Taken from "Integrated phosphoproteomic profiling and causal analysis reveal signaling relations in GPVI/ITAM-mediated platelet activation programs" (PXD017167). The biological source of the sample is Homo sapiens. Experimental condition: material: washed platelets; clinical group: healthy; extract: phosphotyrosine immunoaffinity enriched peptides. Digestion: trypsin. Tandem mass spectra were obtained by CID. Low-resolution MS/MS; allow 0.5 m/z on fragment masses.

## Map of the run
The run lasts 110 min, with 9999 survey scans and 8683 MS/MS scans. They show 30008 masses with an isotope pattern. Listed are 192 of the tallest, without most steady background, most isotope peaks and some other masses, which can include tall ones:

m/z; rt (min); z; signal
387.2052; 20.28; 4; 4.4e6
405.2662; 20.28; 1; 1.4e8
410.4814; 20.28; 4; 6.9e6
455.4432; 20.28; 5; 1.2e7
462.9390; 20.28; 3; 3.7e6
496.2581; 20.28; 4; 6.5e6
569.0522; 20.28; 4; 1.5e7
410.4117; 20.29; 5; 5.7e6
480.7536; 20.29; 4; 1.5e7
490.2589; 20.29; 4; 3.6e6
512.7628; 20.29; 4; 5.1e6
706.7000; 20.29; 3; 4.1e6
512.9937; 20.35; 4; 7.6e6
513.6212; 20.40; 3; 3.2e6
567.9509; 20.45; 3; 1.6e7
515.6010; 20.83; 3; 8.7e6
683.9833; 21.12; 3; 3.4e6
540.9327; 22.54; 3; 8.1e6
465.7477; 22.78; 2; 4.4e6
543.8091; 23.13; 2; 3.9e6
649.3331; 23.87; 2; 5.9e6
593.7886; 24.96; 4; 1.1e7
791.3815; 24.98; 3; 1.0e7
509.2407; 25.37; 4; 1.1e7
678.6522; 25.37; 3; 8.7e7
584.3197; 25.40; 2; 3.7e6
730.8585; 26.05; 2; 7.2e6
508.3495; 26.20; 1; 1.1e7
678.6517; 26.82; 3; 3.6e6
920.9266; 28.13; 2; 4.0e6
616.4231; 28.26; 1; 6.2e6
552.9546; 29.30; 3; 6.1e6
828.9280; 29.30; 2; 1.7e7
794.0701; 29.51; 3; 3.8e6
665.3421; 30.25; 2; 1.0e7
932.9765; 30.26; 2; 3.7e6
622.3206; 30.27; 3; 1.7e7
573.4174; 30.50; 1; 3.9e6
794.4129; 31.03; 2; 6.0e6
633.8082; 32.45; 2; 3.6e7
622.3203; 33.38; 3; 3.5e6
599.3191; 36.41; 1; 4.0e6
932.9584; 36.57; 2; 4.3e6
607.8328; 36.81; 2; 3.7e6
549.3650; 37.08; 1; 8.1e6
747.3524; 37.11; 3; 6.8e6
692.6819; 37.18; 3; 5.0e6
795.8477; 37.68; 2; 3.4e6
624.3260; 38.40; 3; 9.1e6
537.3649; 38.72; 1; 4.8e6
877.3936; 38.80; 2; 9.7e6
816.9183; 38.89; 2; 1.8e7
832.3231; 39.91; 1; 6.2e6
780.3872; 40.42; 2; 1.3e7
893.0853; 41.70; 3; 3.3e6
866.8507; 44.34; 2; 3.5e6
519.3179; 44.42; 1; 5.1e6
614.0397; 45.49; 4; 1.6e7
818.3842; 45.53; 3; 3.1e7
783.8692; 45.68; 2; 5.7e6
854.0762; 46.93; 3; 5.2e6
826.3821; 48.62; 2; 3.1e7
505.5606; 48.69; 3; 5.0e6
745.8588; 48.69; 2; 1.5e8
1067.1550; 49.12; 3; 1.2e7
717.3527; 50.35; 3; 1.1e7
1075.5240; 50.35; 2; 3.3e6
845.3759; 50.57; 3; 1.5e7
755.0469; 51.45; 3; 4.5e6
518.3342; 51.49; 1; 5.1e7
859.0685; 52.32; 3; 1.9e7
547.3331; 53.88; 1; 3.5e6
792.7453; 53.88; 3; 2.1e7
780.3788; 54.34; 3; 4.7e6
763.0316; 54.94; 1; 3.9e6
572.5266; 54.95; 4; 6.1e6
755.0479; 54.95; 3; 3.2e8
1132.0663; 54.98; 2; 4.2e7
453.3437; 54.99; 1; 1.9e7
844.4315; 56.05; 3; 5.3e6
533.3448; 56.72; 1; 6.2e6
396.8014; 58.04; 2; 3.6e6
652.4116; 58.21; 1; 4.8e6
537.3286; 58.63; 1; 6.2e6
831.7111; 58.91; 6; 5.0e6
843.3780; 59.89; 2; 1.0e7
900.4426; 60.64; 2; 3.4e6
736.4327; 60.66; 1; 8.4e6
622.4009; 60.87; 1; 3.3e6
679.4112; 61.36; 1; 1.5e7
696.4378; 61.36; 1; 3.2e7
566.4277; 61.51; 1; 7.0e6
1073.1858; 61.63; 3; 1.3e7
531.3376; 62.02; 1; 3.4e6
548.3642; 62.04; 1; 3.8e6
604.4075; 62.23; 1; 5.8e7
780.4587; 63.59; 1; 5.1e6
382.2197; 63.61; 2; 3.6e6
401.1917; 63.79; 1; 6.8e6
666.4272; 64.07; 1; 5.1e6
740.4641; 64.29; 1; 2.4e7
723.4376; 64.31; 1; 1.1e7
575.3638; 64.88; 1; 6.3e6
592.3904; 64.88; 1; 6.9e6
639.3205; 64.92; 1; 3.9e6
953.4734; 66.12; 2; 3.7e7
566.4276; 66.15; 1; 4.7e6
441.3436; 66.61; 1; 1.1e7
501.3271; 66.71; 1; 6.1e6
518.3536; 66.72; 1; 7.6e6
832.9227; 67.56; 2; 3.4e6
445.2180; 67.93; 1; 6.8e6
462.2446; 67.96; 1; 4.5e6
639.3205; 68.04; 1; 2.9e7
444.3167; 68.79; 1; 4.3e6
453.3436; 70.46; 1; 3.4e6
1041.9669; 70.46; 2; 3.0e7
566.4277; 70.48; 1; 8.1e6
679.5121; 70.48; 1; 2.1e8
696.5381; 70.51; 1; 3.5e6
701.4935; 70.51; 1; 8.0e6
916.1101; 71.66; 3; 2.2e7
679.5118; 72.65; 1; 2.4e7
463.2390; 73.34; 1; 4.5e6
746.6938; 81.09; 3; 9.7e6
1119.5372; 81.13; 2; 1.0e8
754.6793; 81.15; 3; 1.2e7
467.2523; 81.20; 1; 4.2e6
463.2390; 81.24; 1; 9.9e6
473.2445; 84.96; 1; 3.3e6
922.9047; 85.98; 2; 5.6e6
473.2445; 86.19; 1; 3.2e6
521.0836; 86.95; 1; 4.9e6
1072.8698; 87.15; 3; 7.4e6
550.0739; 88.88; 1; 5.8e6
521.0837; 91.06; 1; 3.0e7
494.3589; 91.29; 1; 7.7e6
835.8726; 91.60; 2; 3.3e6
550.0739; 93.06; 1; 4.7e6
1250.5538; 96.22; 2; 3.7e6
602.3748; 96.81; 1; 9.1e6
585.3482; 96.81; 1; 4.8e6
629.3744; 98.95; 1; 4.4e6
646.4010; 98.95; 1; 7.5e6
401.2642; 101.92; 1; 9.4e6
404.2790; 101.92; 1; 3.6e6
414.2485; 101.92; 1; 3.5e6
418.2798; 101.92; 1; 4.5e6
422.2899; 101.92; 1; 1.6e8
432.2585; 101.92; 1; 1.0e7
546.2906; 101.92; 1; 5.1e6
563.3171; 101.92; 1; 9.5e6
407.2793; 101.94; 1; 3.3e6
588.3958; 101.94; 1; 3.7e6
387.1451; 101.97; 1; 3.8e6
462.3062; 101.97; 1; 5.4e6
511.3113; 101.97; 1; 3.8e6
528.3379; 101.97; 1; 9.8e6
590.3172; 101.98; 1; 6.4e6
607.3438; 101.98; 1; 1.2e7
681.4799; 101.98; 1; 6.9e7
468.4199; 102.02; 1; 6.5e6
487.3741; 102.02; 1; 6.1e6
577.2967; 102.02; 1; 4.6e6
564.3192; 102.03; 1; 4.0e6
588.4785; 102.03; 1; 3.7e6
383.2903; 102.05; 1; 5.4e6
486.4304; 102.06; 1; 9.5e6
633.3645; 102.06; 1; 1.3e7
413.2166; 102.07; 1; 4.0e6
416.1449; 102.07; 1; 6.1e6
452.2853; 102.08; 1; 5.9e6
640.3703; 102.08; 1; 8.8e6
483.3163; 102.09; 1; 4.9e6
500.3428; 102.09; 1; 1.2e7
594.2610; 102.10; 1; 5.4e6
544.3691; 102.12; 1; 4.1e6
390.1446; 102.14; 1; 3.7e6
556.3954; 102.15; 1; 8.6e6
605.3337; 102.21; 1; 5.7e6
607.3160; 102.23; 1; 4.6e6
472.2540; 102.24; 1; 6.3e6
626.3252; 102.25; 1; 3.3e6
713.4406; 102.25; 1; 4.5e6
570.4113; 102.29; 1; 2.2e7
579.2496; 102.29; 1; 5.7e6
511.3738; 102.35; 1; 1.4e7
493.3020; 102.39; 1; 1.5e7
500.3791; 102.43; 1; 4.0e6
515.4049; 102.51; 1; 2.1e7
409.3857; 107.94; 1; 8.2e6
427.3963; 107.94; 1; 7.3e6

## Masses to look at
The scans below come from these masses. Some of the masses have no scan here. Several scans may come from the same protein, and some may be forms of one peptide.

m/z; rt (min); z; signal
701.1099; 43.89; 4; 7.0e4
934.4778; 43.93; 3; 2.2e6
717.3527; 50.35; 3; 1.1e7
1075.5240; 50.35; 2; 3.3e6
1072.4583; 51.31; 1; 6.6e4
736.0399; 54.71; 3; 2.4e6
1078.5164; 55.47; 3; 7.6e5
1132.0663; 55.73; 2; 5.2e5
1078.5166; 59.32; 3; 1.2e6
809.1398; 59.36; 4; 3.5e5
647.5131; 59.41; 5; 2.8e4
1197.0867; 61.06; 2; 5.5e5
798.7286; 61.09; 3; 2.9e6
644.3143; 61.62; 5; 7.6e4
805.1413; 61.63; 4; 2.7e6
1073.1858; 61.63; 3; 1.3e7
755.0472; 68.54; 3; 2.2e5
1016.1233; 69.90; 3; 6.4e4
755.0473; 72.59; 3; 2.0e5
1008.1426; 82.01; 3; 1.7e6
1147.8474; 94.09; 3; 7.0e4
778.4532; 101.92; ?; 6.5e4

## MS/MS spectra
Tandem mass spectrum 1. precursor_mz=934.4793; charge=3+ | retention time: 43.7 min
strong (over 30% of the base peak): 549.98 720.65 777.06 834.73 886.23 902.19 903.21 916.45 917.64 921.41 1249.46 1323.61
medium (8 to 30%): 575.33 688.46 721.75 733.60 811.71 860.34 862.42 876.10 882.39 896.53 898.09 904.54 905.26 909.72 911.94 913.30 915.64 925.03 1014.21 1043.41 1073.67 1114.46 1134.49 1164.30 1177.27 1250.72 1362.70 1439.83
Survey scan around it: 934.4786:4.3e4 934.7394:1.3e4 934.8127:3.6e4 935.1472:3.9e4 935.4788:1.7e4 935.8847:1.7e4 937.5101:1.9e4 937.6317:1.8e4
Fragment annotation: y2 +K(+229.16)K(+229.16) = 733.60 | y3 +Y = 896.53 | y5^2 +TT = 549.98 | y8 +PED = 1439.83 | y8^2 = 720.65 | y9^2 +I = 777.06 | y10^2 +D = 834.73 | y15^2 = 1114.46 | b3 +(+229.16)-ETD = 575.33 | b4 +I = 688.46 | b8 = 1134.49 | b9 +D = 1249.46 | b10 +I = 1362.70 | a6 = 904.54
Leading candidate: (+229.16)-ETDIEDSDDIPEDTTYK(+229.16)K(+229.16) [very likely]

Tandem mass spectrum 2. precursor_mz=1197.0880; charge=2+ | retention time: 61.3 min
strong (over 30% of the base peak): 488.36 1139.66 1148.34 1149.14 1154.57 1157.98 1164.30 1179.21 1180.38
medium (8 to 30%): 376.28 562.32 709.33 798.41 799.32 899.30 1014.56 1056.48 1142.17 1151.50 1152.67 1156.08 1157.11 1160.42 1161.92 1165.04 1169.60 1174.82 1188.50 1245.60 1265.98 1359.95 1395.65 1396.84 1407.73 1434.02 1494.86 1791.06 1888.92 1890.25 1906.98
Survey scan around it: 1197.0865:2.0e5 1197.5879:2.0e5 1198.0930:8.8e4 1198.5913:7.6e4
Fragment annotation: y1 +K(+229.16) = 376.28 | y3 +AD = 562.32 | y4 +F = 709.33 | y8 = 1152.67 | y9 +Y(+79.97) = 1395.65 | y10 +V = 1494.86 | b2 +(+229.16)-EE = 488.36 | b5 +PVN = 798.41 | b6 +T = 899.30 | y14-17 = 1888.92 | y9 isotope = 1396.84
Leading candidate: (+229.16)-EEPVNTVY(+79.97)SEVQFADK(+229.16) [likely] or (+229.16)-EEPVNTVYS(+79.97)EVQFADK(+229.16) [long shot]
The peaks do not settle the modification site.

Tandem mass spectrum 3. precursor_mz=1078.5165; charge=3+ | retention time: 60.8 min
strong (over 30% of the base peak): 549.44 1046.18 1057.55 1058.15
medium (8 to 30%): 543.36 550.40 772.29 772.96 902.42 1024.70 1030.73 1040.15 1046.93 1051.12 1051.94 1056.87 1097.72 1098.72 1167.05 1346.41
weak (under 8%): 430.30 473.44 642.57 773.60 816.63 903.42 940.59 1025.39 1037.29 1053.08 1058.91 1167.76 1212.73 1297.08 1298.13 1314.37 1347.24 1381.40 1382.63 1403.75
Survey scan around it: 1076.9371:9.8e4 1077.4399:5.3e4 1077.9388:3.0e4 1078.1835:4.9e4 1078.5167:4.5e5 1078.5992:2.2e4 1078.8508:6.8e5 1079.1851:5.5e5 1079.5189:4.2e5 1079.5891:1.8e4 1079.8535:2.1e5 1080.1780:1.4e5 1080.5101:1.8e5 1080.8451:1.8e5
Fragment annotation: y2 +PK(+229.16) = 473.44 | y7 = 1097.72 | y7^2 = 549.44 | y8 +D = 1212.73 | y9^2 +A = 642.57 | y15^2 = 1051.94 | y17^2 +TE = 1167.05 | y20^2 +PM(+15.99)D = 1346.41 | b2 +(+229.16)-EA = 430.30 | b3 +L = 543.36 | b6 +PM(+15.99)D = 902.42 | b21^2 = 1381.40 | y11^2 or y17-18^3 = 772.29 | b6 isotope = 903.42 | y7 isotope = 1098.72
Leading candidate: (+229.16)-EALPM(+15.99)DTEVY(+79.97)ESPYADPEEIRPK(+229.16) [toss-up] or (+229.16)-EALPM(+15.99)DTEVYES(+79.97)PYADPEEIRPK(+229.16) [long shot]
The peaks do not settle the modification site.

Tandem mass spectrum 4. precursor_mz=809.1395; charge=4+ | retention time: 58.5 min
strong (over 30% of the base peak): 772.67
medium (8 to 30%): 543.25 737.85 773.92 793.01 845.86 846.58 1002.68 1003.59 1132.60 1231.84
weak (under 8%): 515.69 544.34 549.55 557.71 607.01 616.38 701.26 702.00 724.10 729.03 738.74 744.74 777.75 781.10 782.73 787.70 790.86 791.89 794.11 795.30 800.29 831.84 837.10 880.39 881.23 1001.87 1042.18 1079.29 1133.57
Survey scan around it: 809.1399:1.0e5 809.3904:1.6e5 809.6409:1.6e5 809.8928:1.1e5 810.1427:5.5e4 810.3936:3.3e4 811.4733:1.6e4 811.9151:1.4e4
Fragment annotation: y7^2 = 549.55 | y8^2 +D = 607.01 | y10^2 +YA = 724.10 | y11^2 +P = 772.67 | b3 +(+229.16)-EAL = 543.25 | b8 = 1132.60 | b9 +V = 1231.84 | b10^2 +Y(+79.97) = 737.85 | b12^2 +ES = 845.86 | b3 isotope = 544.34 | b8 isotope = 1133.57
Leading candidate: (+229.16)-EALPM(+15.99)DTEVY(+79.97)ESPYADPEEIRPK(+229.16) [very likely]

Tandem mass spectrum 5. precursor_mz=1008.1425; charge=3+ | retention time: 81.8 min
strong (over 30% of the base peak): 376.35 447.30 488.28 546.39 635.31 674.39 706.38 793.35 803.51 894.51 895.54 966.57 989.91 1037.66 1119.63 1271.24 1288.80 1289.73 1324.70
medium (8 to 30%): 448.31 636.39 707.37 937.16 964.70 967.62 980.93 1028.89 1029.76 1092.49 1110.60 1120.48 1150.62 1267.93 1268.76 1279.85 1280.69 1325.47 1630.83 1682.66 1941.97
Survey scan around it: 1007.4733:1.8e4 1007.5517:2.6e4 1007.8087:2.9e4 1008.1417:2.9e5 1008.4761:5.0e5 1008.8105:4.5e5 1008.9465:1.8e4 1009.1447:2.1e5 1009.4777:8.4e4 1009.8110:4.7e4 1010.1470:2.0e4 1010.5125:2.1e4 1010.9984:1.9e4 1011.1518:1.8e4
Fragment annotation: y1 +K(+229.16) = 376.35 | y2 +A = 447.30 | y3 +V = 546.39 | y4 +Q = 674.39 | y5 +E = 803.51 | y6 +Y = 966.57 | y7 +A = 1037.66 | y8 +L = 1150.62 | y15^2 = 989.91 | y20^2 = 1267.93 | b2 +(+229.16)-EE = 488.28 | b3 +F = 635.31 | b4 +A = 706.38 | b5 +S = 793.35 | b6 +T = 894.51 | b12 = 1630.83 | b14^2 +IE = 937.16 | b16^2 +LA = 1028.89 | b17^2 +Y = 1110.60 | b20^2 +EQV = 1288.80 | y15-17^2 or y15-18^2 = 980.93 | y9 or b20-18^2 = 1279.85 | y2 isotope = 448.31 | b3 isotope = 636.39 | b4 isotope = 707.37 | b6 isotope = 895.54 | y6 isotope = 967.62
Leading candidate: (+229.16)-EEFASTC(+47.98)PDDEEIELAYEQVAK(+229.16) [likely]

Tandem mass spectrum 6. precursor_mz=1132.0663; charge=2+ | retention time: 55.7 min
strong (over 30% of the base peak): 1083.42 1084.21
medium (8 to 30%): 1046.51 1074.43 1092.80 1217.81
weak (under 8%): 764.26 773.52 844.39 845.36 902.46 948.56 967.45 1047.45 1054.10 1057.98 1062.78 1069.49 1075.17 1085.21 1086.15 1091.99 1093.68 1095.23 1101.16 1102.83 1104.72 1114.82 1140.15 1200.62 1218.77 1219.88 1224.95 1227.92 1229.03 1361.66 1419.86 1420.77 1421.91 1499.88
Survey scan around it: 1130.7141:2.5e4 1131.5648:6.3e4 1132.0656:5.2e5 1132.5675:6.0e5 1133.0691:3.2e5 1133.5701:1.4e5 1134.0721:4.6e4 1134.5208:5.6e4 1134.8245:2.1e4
Fragment annotation: y6 = 844.39 | y8 +SD = 1046.51 | b4 = 902.46 | b7 +SLD = 1217.81 | b9 +SD = 1419.86 | y6 isotope = 845.36 | y8 isotope = 1047.45 | b7 isotope = 1218.77 | b9 isotope = 1420.77
Leading candidate: (+229.16)-GK(+229.16)EESLDSDLY(+79.97)AELR [likely] or (+229.16)-GK(+229.16)EESLDS(+79.97)DLYAELR [long shot]
The peaks do not settle the modification site.

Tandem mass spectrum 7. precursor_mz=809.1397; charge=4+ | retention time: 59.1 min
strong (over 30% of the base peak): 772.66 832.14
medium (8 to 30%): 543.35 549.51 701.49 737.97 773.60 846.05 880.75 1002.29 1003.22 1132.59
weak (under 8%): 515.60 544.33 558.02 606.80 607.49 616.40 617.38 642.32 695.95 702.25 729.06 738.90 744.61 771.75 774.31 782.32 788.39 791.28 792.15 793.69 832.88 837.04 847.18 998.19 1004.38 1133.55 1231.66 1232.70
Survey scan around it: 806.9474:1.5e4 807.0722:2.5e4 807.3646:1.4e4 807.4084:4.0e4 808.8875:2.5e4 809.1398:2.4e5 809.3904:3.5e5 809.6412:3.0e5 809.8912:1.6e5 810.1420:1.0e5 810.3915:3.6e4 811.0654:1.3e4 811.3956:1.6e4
Same precursor as scan 4. Shared peaks include that scan's b3, b8, b9, b10^2, b12^2, y7^2 and y11^2.
Fragment annotation: y7^2 = 549.51 | y11^2 = 772.66 | y13^2 +ES = 880.75 | y14^2 +Y(+79.97) = 1002.29 | y15^3 +V = 701.49 | b3 +(+229.16)-EAL = 543.35 | b8 = 1132.59 | b9 +V = 1231.66 | b10^2 +Y(+79.97) = 737.97 | b12^2 +ES = 846.05 | b8 isotope = 1133.55 | b9 isotope = 1232.70
Leading candidate: (+229.16)-EALPM(+15.99)DTEVY(+79.97)ESPYADPEEIRPK(+229.16) [likely] or (+229.16)-EALPM(+15.99)DTEVYES(+79.97)PYADPEEIRPK(+229.16) [long shot]
The peaks do not settle the modification site.

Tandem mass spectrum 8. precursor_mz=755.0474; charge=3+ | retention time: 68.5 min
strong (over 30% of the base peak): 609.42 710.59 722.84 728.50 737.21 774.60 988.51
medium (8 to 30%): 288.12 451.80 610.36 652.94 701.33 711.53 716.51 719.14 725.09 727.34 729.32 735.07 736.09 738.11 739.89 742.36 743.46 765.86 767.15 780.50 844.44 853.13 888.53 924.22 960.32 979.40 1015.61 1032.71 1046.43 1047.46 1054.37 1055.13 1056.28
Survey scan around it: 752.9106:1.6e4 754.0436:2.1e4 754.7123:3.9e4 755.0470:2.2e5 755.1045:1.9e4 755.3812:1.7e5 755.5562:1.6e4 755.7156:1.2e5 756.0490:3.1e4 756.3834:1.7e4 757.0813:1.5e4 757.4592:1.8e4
Fragment annotation: y2 +LR = 288.12 | y6 = 844.44 | y8 +SD = 1046.43 | b4^2 = 451.80 | b7^2 +SLD = 609.42 | b8^2 +S = 652.94 | b9^2 +D = 710.59 | b10^2 +L = 767.15 | b11^2 +Y(+79.97) = 888.53 | b12^2 +A = 924.22 | b13^2 +E = 988.51 | b9-18^2 = 701.33 | y8 isotope = 1047.46
Leading candidate: (+229.16)-GK(+229.16)EESLDSDLY(+79.97)AELR [near certain]

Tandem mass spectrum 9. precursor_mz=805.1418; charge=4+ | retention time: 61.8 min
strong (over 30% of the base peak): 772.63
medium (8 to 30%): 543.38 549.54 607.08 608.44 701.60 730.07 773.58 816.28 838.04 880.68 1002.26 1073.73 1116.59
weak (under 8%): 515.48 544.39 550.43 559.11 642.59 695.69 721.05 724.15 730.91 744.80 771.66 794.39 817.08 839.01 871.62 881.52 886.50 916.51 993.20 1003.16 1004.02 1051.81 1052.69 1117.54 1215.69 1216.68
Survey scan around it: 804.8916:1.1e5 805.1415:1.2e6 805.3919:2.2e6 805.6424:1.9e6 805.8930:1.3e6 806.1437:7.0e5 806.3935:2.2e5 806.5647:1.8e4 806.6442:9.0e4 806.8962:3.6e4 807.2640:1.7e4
Compared with scan 4, this peptide measures about 15.99 Da lighter. Recurring here: that scan's b3, y7^2, y8^2, y10^2 and y11^2. Shifted by that mass, divided by the ion's charge: scan 4's b8 to 1116.59, b9 to 1215.69, b10^2 to 730.07, b12^2 to 838.04.
Fragment annotation: y5 = 871.62 | y7^2 +PE = 549.54 | y8^2 +D = 607.08 | y9^2 +A = 642.59 | y10^2 +Y = 724.15 | y11^2 +P = 772.63 | y12^2 +S = 816.28 | y13^2 +E = 880.68 | y14^2 +Y(+79.97) = 1002.26 | y15^3 +V = 701.60 | b3 +(+229.16)-EAL = 543.38 | b5 +PM = 771.66 | b8 +DTE = 1116.59 | b9 +V = 1215.69 | b9^2 = 608.44 | b10^2 +Y(+79.97) = 730.07 | b11^2 +E = 794.39 | b12^2 +S = 838.04 | b3 isotope = 544.39 | b8 isotope = 1117.54 | b9 isotope = 1216.68
Leading candidate: (+229.16)-EALPMDTEVY(+79.97)ESPYADPEEIRPK(+229.16) [very likely]

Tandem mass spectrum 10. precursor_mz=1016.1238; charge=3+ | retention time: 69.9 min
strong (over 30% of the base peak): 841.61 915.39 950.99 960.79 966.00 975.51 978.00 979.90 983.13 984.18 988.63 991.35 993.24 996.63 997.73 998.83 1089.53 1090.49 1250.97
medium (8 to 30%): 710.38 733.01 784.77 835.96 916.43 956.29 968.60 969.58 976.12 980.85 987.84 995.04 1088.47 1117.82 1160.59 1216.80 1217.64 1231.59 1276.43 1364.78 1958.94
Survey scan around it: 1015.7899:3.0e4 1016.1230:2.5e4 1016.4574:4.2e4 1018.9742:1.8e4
Fragment annotation: y9 = 991.35 | y10 +P = 1088.47 | y11 +E = 1217.64 | y12 +F = 1364.78 | b9 = 1276.43 | b11^2 +YE = 784.77 | b12^2 +I = 841.61 | b14^2 +FE = 979.90
Leading candidate: (+229.16)-C(+57.02)IPDDDEDSYEIFEPPESTVMATR isolated at M+1 [toss-up]

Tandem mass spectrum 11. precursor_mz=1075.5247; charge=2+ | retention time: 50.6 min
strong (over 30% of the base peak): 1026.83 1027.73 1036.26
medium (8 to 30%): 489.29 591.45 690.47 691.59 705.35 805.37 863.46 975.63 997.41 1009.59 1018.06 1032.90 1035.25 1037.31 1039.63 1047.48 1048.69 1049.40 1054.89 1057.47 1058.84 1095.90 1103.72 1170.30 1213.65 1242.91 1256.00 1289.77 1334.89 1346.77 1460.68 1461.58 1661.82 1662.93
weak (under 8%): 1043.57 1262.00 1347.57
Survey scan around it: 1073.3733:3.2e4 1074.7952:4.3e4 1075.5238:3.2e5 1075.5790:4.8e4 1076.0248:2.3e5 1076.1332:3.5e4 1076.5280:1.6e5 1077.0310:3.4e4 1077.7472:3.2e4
Fragment annotation: y3 +SQK(+229.16) = 591.45 | y4 +V = 690.47 | y5 +D = 805.37 | y7 +LG = 975.63 | y8 +Q = 1103.72 | y9 +Y(+79.97) = 1346.77 | y12 +SEV = 1661.82 | b3 +(+229.16)-SGD = 489.29 | b5 +SE = 705.35 | b7 +VY(+79.97) = 1047.48 | b11 = 1460.68 | b11 isotope = 1461.58 | y12 isotope = 1662.93
Leading candidate: (+229.16)-SGDSEVY(+79.97)QLGDVSQK(+229.16) [near certain]

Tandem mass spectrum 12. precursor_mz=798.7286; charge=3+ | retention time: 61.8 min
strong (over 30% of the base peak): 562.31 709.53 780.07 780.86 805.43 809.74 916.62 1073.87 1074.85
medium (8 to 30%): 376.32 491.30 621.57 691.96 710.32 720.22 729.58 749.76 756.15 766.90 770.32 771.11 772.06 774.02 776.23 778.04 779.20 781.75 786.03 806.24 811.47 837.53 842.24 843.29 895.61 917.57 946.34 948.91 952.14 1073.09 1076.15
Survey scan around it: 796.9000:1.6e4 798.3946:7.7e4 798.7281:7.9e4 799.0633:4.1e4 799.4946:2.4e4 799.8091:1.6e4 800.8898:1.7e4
Fragment annotation: y1 +K(+229.16) = 376.32 | y2 +D = 491.30 | y3 +A = 562.31 | y4 +F = 709.53 | y5 +Q = 837.53 | b8^2 = 621.57 | b10^2 +SE = 729.58 | b11^2 +V = 779.20 | b13^2 +QF = 916.62 | b14^2 +A = 952.14
Leading candidate: (+229.16)-EEPVNTVY(+79.97)SEVQFADK(+229.16) isolated at M+1 [very likely]

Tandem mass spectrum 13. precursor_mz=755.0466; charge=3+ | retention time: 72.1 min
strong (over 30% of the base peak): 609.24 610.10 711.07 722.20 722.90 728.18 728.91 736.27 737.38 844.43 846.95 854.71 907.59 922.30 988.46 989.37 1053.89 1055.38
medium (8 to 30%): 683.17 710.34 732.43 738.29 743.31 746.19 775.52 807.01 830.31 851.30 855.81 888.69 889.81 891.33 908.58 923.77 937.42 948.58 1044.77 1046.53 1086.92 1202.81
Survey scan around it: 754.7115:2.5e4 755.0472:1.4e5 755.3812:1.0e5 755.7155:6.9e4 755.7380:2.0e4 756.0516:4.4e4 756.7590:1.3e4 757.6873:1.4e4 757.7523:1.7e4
The same precursor as scan 8, but 4 min later. The peaks in common include that scan's b7^2, b9^2, b11^2, b12^2, b13^2, y6 and y8.
Fragment annotation: y6 = 844.43 | y8 +SD = 1046.53 | y12^2 = 746.19 | b7^2 = 609.24 | b9^2 +SD = 710.34 | b11^2 +LY(+79.97) = 888.69 | b12^2 +A = 923.77 | b13^2 +E = 988.46
Leading candidate: (+229.16)-GK(+229.16)EESLDSDLY(+79.97)AELR [very likely]

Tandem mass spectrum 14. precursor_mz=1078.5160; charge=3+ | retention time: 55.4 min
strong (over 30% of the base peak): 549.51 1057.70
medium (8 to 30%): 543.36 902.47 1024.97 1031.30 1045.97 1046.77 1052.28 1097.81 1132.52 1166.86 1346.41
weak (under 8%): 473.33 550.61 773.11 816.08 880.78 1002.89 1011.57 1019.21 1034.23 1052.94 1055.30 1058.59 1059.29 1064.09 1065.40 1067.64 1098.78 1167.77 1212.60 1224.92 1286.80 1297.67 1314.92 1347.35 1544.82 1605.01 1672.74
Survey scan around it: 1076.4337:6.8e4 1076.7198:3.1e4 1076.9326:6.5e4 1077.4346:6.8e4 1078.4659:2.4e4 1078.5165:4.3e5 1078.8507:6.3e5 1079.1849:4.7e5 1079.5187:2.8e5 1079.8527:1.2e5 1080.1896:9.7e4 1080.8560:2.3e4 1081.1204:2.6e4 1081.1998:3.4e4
The same neutral mass as scan 4, in a different charge state, but 3 min earlier. Shared peaks include that scan's b3, b8 and y7^2.
Fragment annotation: y2 +PK(+229.16) = 473.33 | y7 = 1097.81 | y7^2 = 549.51 | y8 +D = 1212.60 | y12^2 = 816.08 | y17^2 = 1166.86 | y19^2 +M(+15.99)D = 1297.67 | y20^2 +P = 1346.41 | b3 +(+229.16)-EAL = 543.36 | b6 +PM(+15.99)D = 902.47 | b8 +TE = 1132.52 | b15^2 = 1011.57 | b12-18 = 1672.74 | y7 isotope = 1098.78
Leading candidate: (+229.16)-EALPM(+15.99)DTEVY(+79.97)ESPYADPEEIRPK(+229.16) [likely]

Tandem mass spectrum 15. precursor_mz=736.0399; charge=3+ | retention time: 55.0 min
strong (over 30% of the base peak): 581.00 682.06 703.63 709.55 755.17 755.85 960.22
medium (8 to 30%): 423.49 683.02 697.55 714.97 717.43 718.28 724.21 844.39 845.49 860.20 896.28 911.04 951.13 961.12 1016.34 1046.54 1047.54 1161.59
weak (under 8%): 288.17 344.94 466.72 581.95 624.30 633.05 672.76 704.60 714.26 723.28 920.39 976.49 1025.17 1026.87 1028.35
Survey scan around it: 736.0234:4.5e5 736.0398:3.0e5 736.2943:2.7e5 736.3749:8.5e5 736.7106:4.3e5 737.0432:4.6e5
Relative to scan 13, this peptide measures about 57.02 Da lighter. Shared peaks include scan 13's y6 and y8. Moved by the same mass, divided by the ion's charge: that scan's b9^2 to 682.06 (b8^2 here), b11^2 to 860.20 (b10^2 here), b13^2 to 960.22 (b12^2 here).
Fragment annotation: y2 +LR = 288.17 | y6 = 844.39 | y8 +SD = 1046.54 | y9 +D = 1161.59 | b3^2 +(+229.16)-K(+229.16)EE = 423.49 | b4^2 +S = 466.72 | b7^2 +LDS = 624.30 | b8^2 +D = 682.06 | b10^2 +LY(+79.97) = 860.20 | b12^2 +AE = 960.22 | b13^2 +L = 1016.34 | y5-17 = 714.26 | b12-18^2 = 951.13 | b6^2 or y9^2 = 581.00 | y8 isotope = 1047.54
Leading candidate: (+229.16)-K(+229.16)EESLDSDLY(+79.97)AELR [near certain]

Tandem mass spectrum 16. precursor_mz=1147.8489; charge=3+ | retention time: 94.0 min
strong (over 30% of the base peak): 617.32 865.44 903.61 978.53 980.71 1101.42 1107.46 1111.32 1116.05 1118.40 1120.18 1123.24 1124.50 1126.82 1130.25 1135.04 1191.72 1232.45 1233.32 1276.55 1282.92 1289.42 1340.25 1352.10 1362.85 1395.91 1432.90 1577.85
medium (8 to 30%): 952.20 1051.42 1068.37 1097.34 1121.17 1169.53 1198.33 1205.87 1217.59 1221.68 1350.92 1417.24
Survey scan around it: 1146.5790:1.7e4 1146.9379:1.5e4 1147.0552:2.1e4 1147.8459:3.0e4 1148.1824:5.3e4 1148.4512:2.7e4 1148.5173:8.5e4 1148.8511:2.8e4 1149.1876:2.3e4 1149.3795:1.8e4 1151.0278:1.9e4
Fragment annotation: y5 = 617.32 | y7 +FT = 865.44 | y8 +L = 978.53 | y11 +AAA = 1191.72 | b20^2 = 1232.45 | b21^2 +L = 1289.42 | b22^2 +F = 1362.85 | b26^2 = 1577.85 | y21-18^2 = 1169.53 | b7-18 = 1068.37
Leading candidate: (+229.16)-VY(+79.97)QTSPTDEDEEDEESSAAALFTSELLR [long shot] or (+229.16)-VYQTS(+79.97)PTDEDEEDEESSAAALFTSELLR [long shot]
The peaks do not settle the modification site.

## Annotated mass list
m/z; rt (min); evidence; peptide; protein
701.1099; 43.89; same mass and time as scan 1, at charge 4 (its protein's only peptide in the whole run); (+229.16)-ETDIEDSDDIPEDTTYK(+229.16)K(+229.16); F5 (rests on one peptide)
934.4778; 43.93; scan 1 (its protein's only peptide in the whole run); (+229.16)-ETDIEDSDDIPEDTTYK(+229.16)K(+229.16); F5 (rests on one peptide)
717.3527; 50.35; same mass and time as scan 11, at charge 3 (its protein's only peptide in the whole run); (+229.16)-SGDSEVY(+79.97)QLGDVSQK(+229.16); SSBP1 (rests on one peptide)
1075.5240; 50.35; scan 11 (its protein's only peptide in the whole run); (+229.16)-SGDSEVY(+79.97)QLGDVSQK(+229.16); SSBP1 (rests on one peptide)
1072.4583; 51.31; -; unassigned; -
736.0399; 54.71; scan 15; (+229.16)-K(+229.16)EESLDSDLY(+79.97)AELR; PPBP
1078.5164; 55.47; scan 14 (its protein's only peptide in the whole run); (+229.16)-EALPM(+15.99)DTEVY(+79.97)ESPYADPEEIRPK(+229.16) (uncertain); SYK, if the peptide is right (rests on one peptide)
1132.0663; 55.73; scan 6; (+229.16)-GK(+229.16)EESLDSDLY(+79.97)AELR (site uncertain); PPBP
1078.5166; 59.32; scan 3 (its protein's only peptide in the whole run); (+229.16)-EALPM(+15.99)DTEVY(+79.97)ESPYADPEEIRPK(+229.16) (uncertain); SYK, if the peptide is right (rests on one peptide)
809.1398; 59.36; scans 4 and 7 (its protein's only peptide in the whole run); (+229.16)-EALPM(+15.99)DTEVY(+79.97)ESPYADPEEIRPK(+229.16); SYK (rests on one peptide)
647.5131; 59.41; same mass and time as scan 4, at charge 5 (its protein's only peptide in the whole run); (+229.16)-EALPM(+15.99)DTEVY(+79.97)ESPYADPEEIRPK(+229.16); SYK (rests on one peptide)
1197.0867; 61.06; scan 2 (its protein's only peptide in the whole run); (+229.16)-EEPVNTVY(+79.97)SEVQFADK(+229.16) (site uncertain); CD84 (rests on one peptide)
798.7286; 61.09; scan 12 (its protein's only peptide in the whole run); (+229.16)-EEPVNTVY(+79.97)SEVQFADK(+229.16) isolated at M+1; CD84 (rests on one peptide)
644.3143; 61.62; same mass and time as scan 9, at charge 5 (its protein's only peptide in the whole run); (+229.16)-EALPMDTEVY(+79.97)ESPYADPEEIRPK(+229.16); SYK (rests on one peptide)
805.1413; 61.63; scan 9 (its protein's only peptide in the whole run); (+229.16)-EALPMDTEVY(+79.97)ESPYADPEEIRPK(+229.16); SYK (rests on one peptide)
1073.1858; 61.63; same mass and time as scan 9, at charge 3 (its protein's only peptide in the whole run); (+229.16)-EALPMDTEVY(+79.97)ESPYADPEEIRPK(+229.16); SYK (rests on one peptide)
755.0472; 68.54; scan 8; (+229.16)-GK(+229.16)EESLDSDLY(+79.97)AELR; PPBP
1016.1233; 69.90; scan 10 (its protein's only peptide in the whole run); (+229.16)-C(+57.02)IPDDDEDSYEIFEPPESTVMATR isolated at M+1 (uncertain); F5, if the peptide is right (rests on one peptide)
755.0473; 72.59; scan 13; (+229.16)-GK(+229.16)EESLDSDLY(+79.97)AELR; PPBP
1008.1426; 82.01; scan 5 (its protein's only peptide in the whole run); (+229.16)-EEFASTC(+47.98)PDDEEIELAYEQVAK(+229.16) (uncertain); CLIC1, if the peptide is right (rests on one peptide)
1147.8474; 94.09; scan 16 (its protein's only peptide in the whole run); (+229.16)-VY(+79.97)QTSPTDEDEEDEESSAAALFTSELLR (only a guess); TNIK, if the peptide is right (rests on one peptide)
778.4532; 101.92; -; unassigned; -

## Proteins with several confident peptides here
- Scans 6, 8, 13 and 15: 2 peptides of Platelet basic protein (PPBP, P02775). These scans cover residues 48-62 of its 128 residues.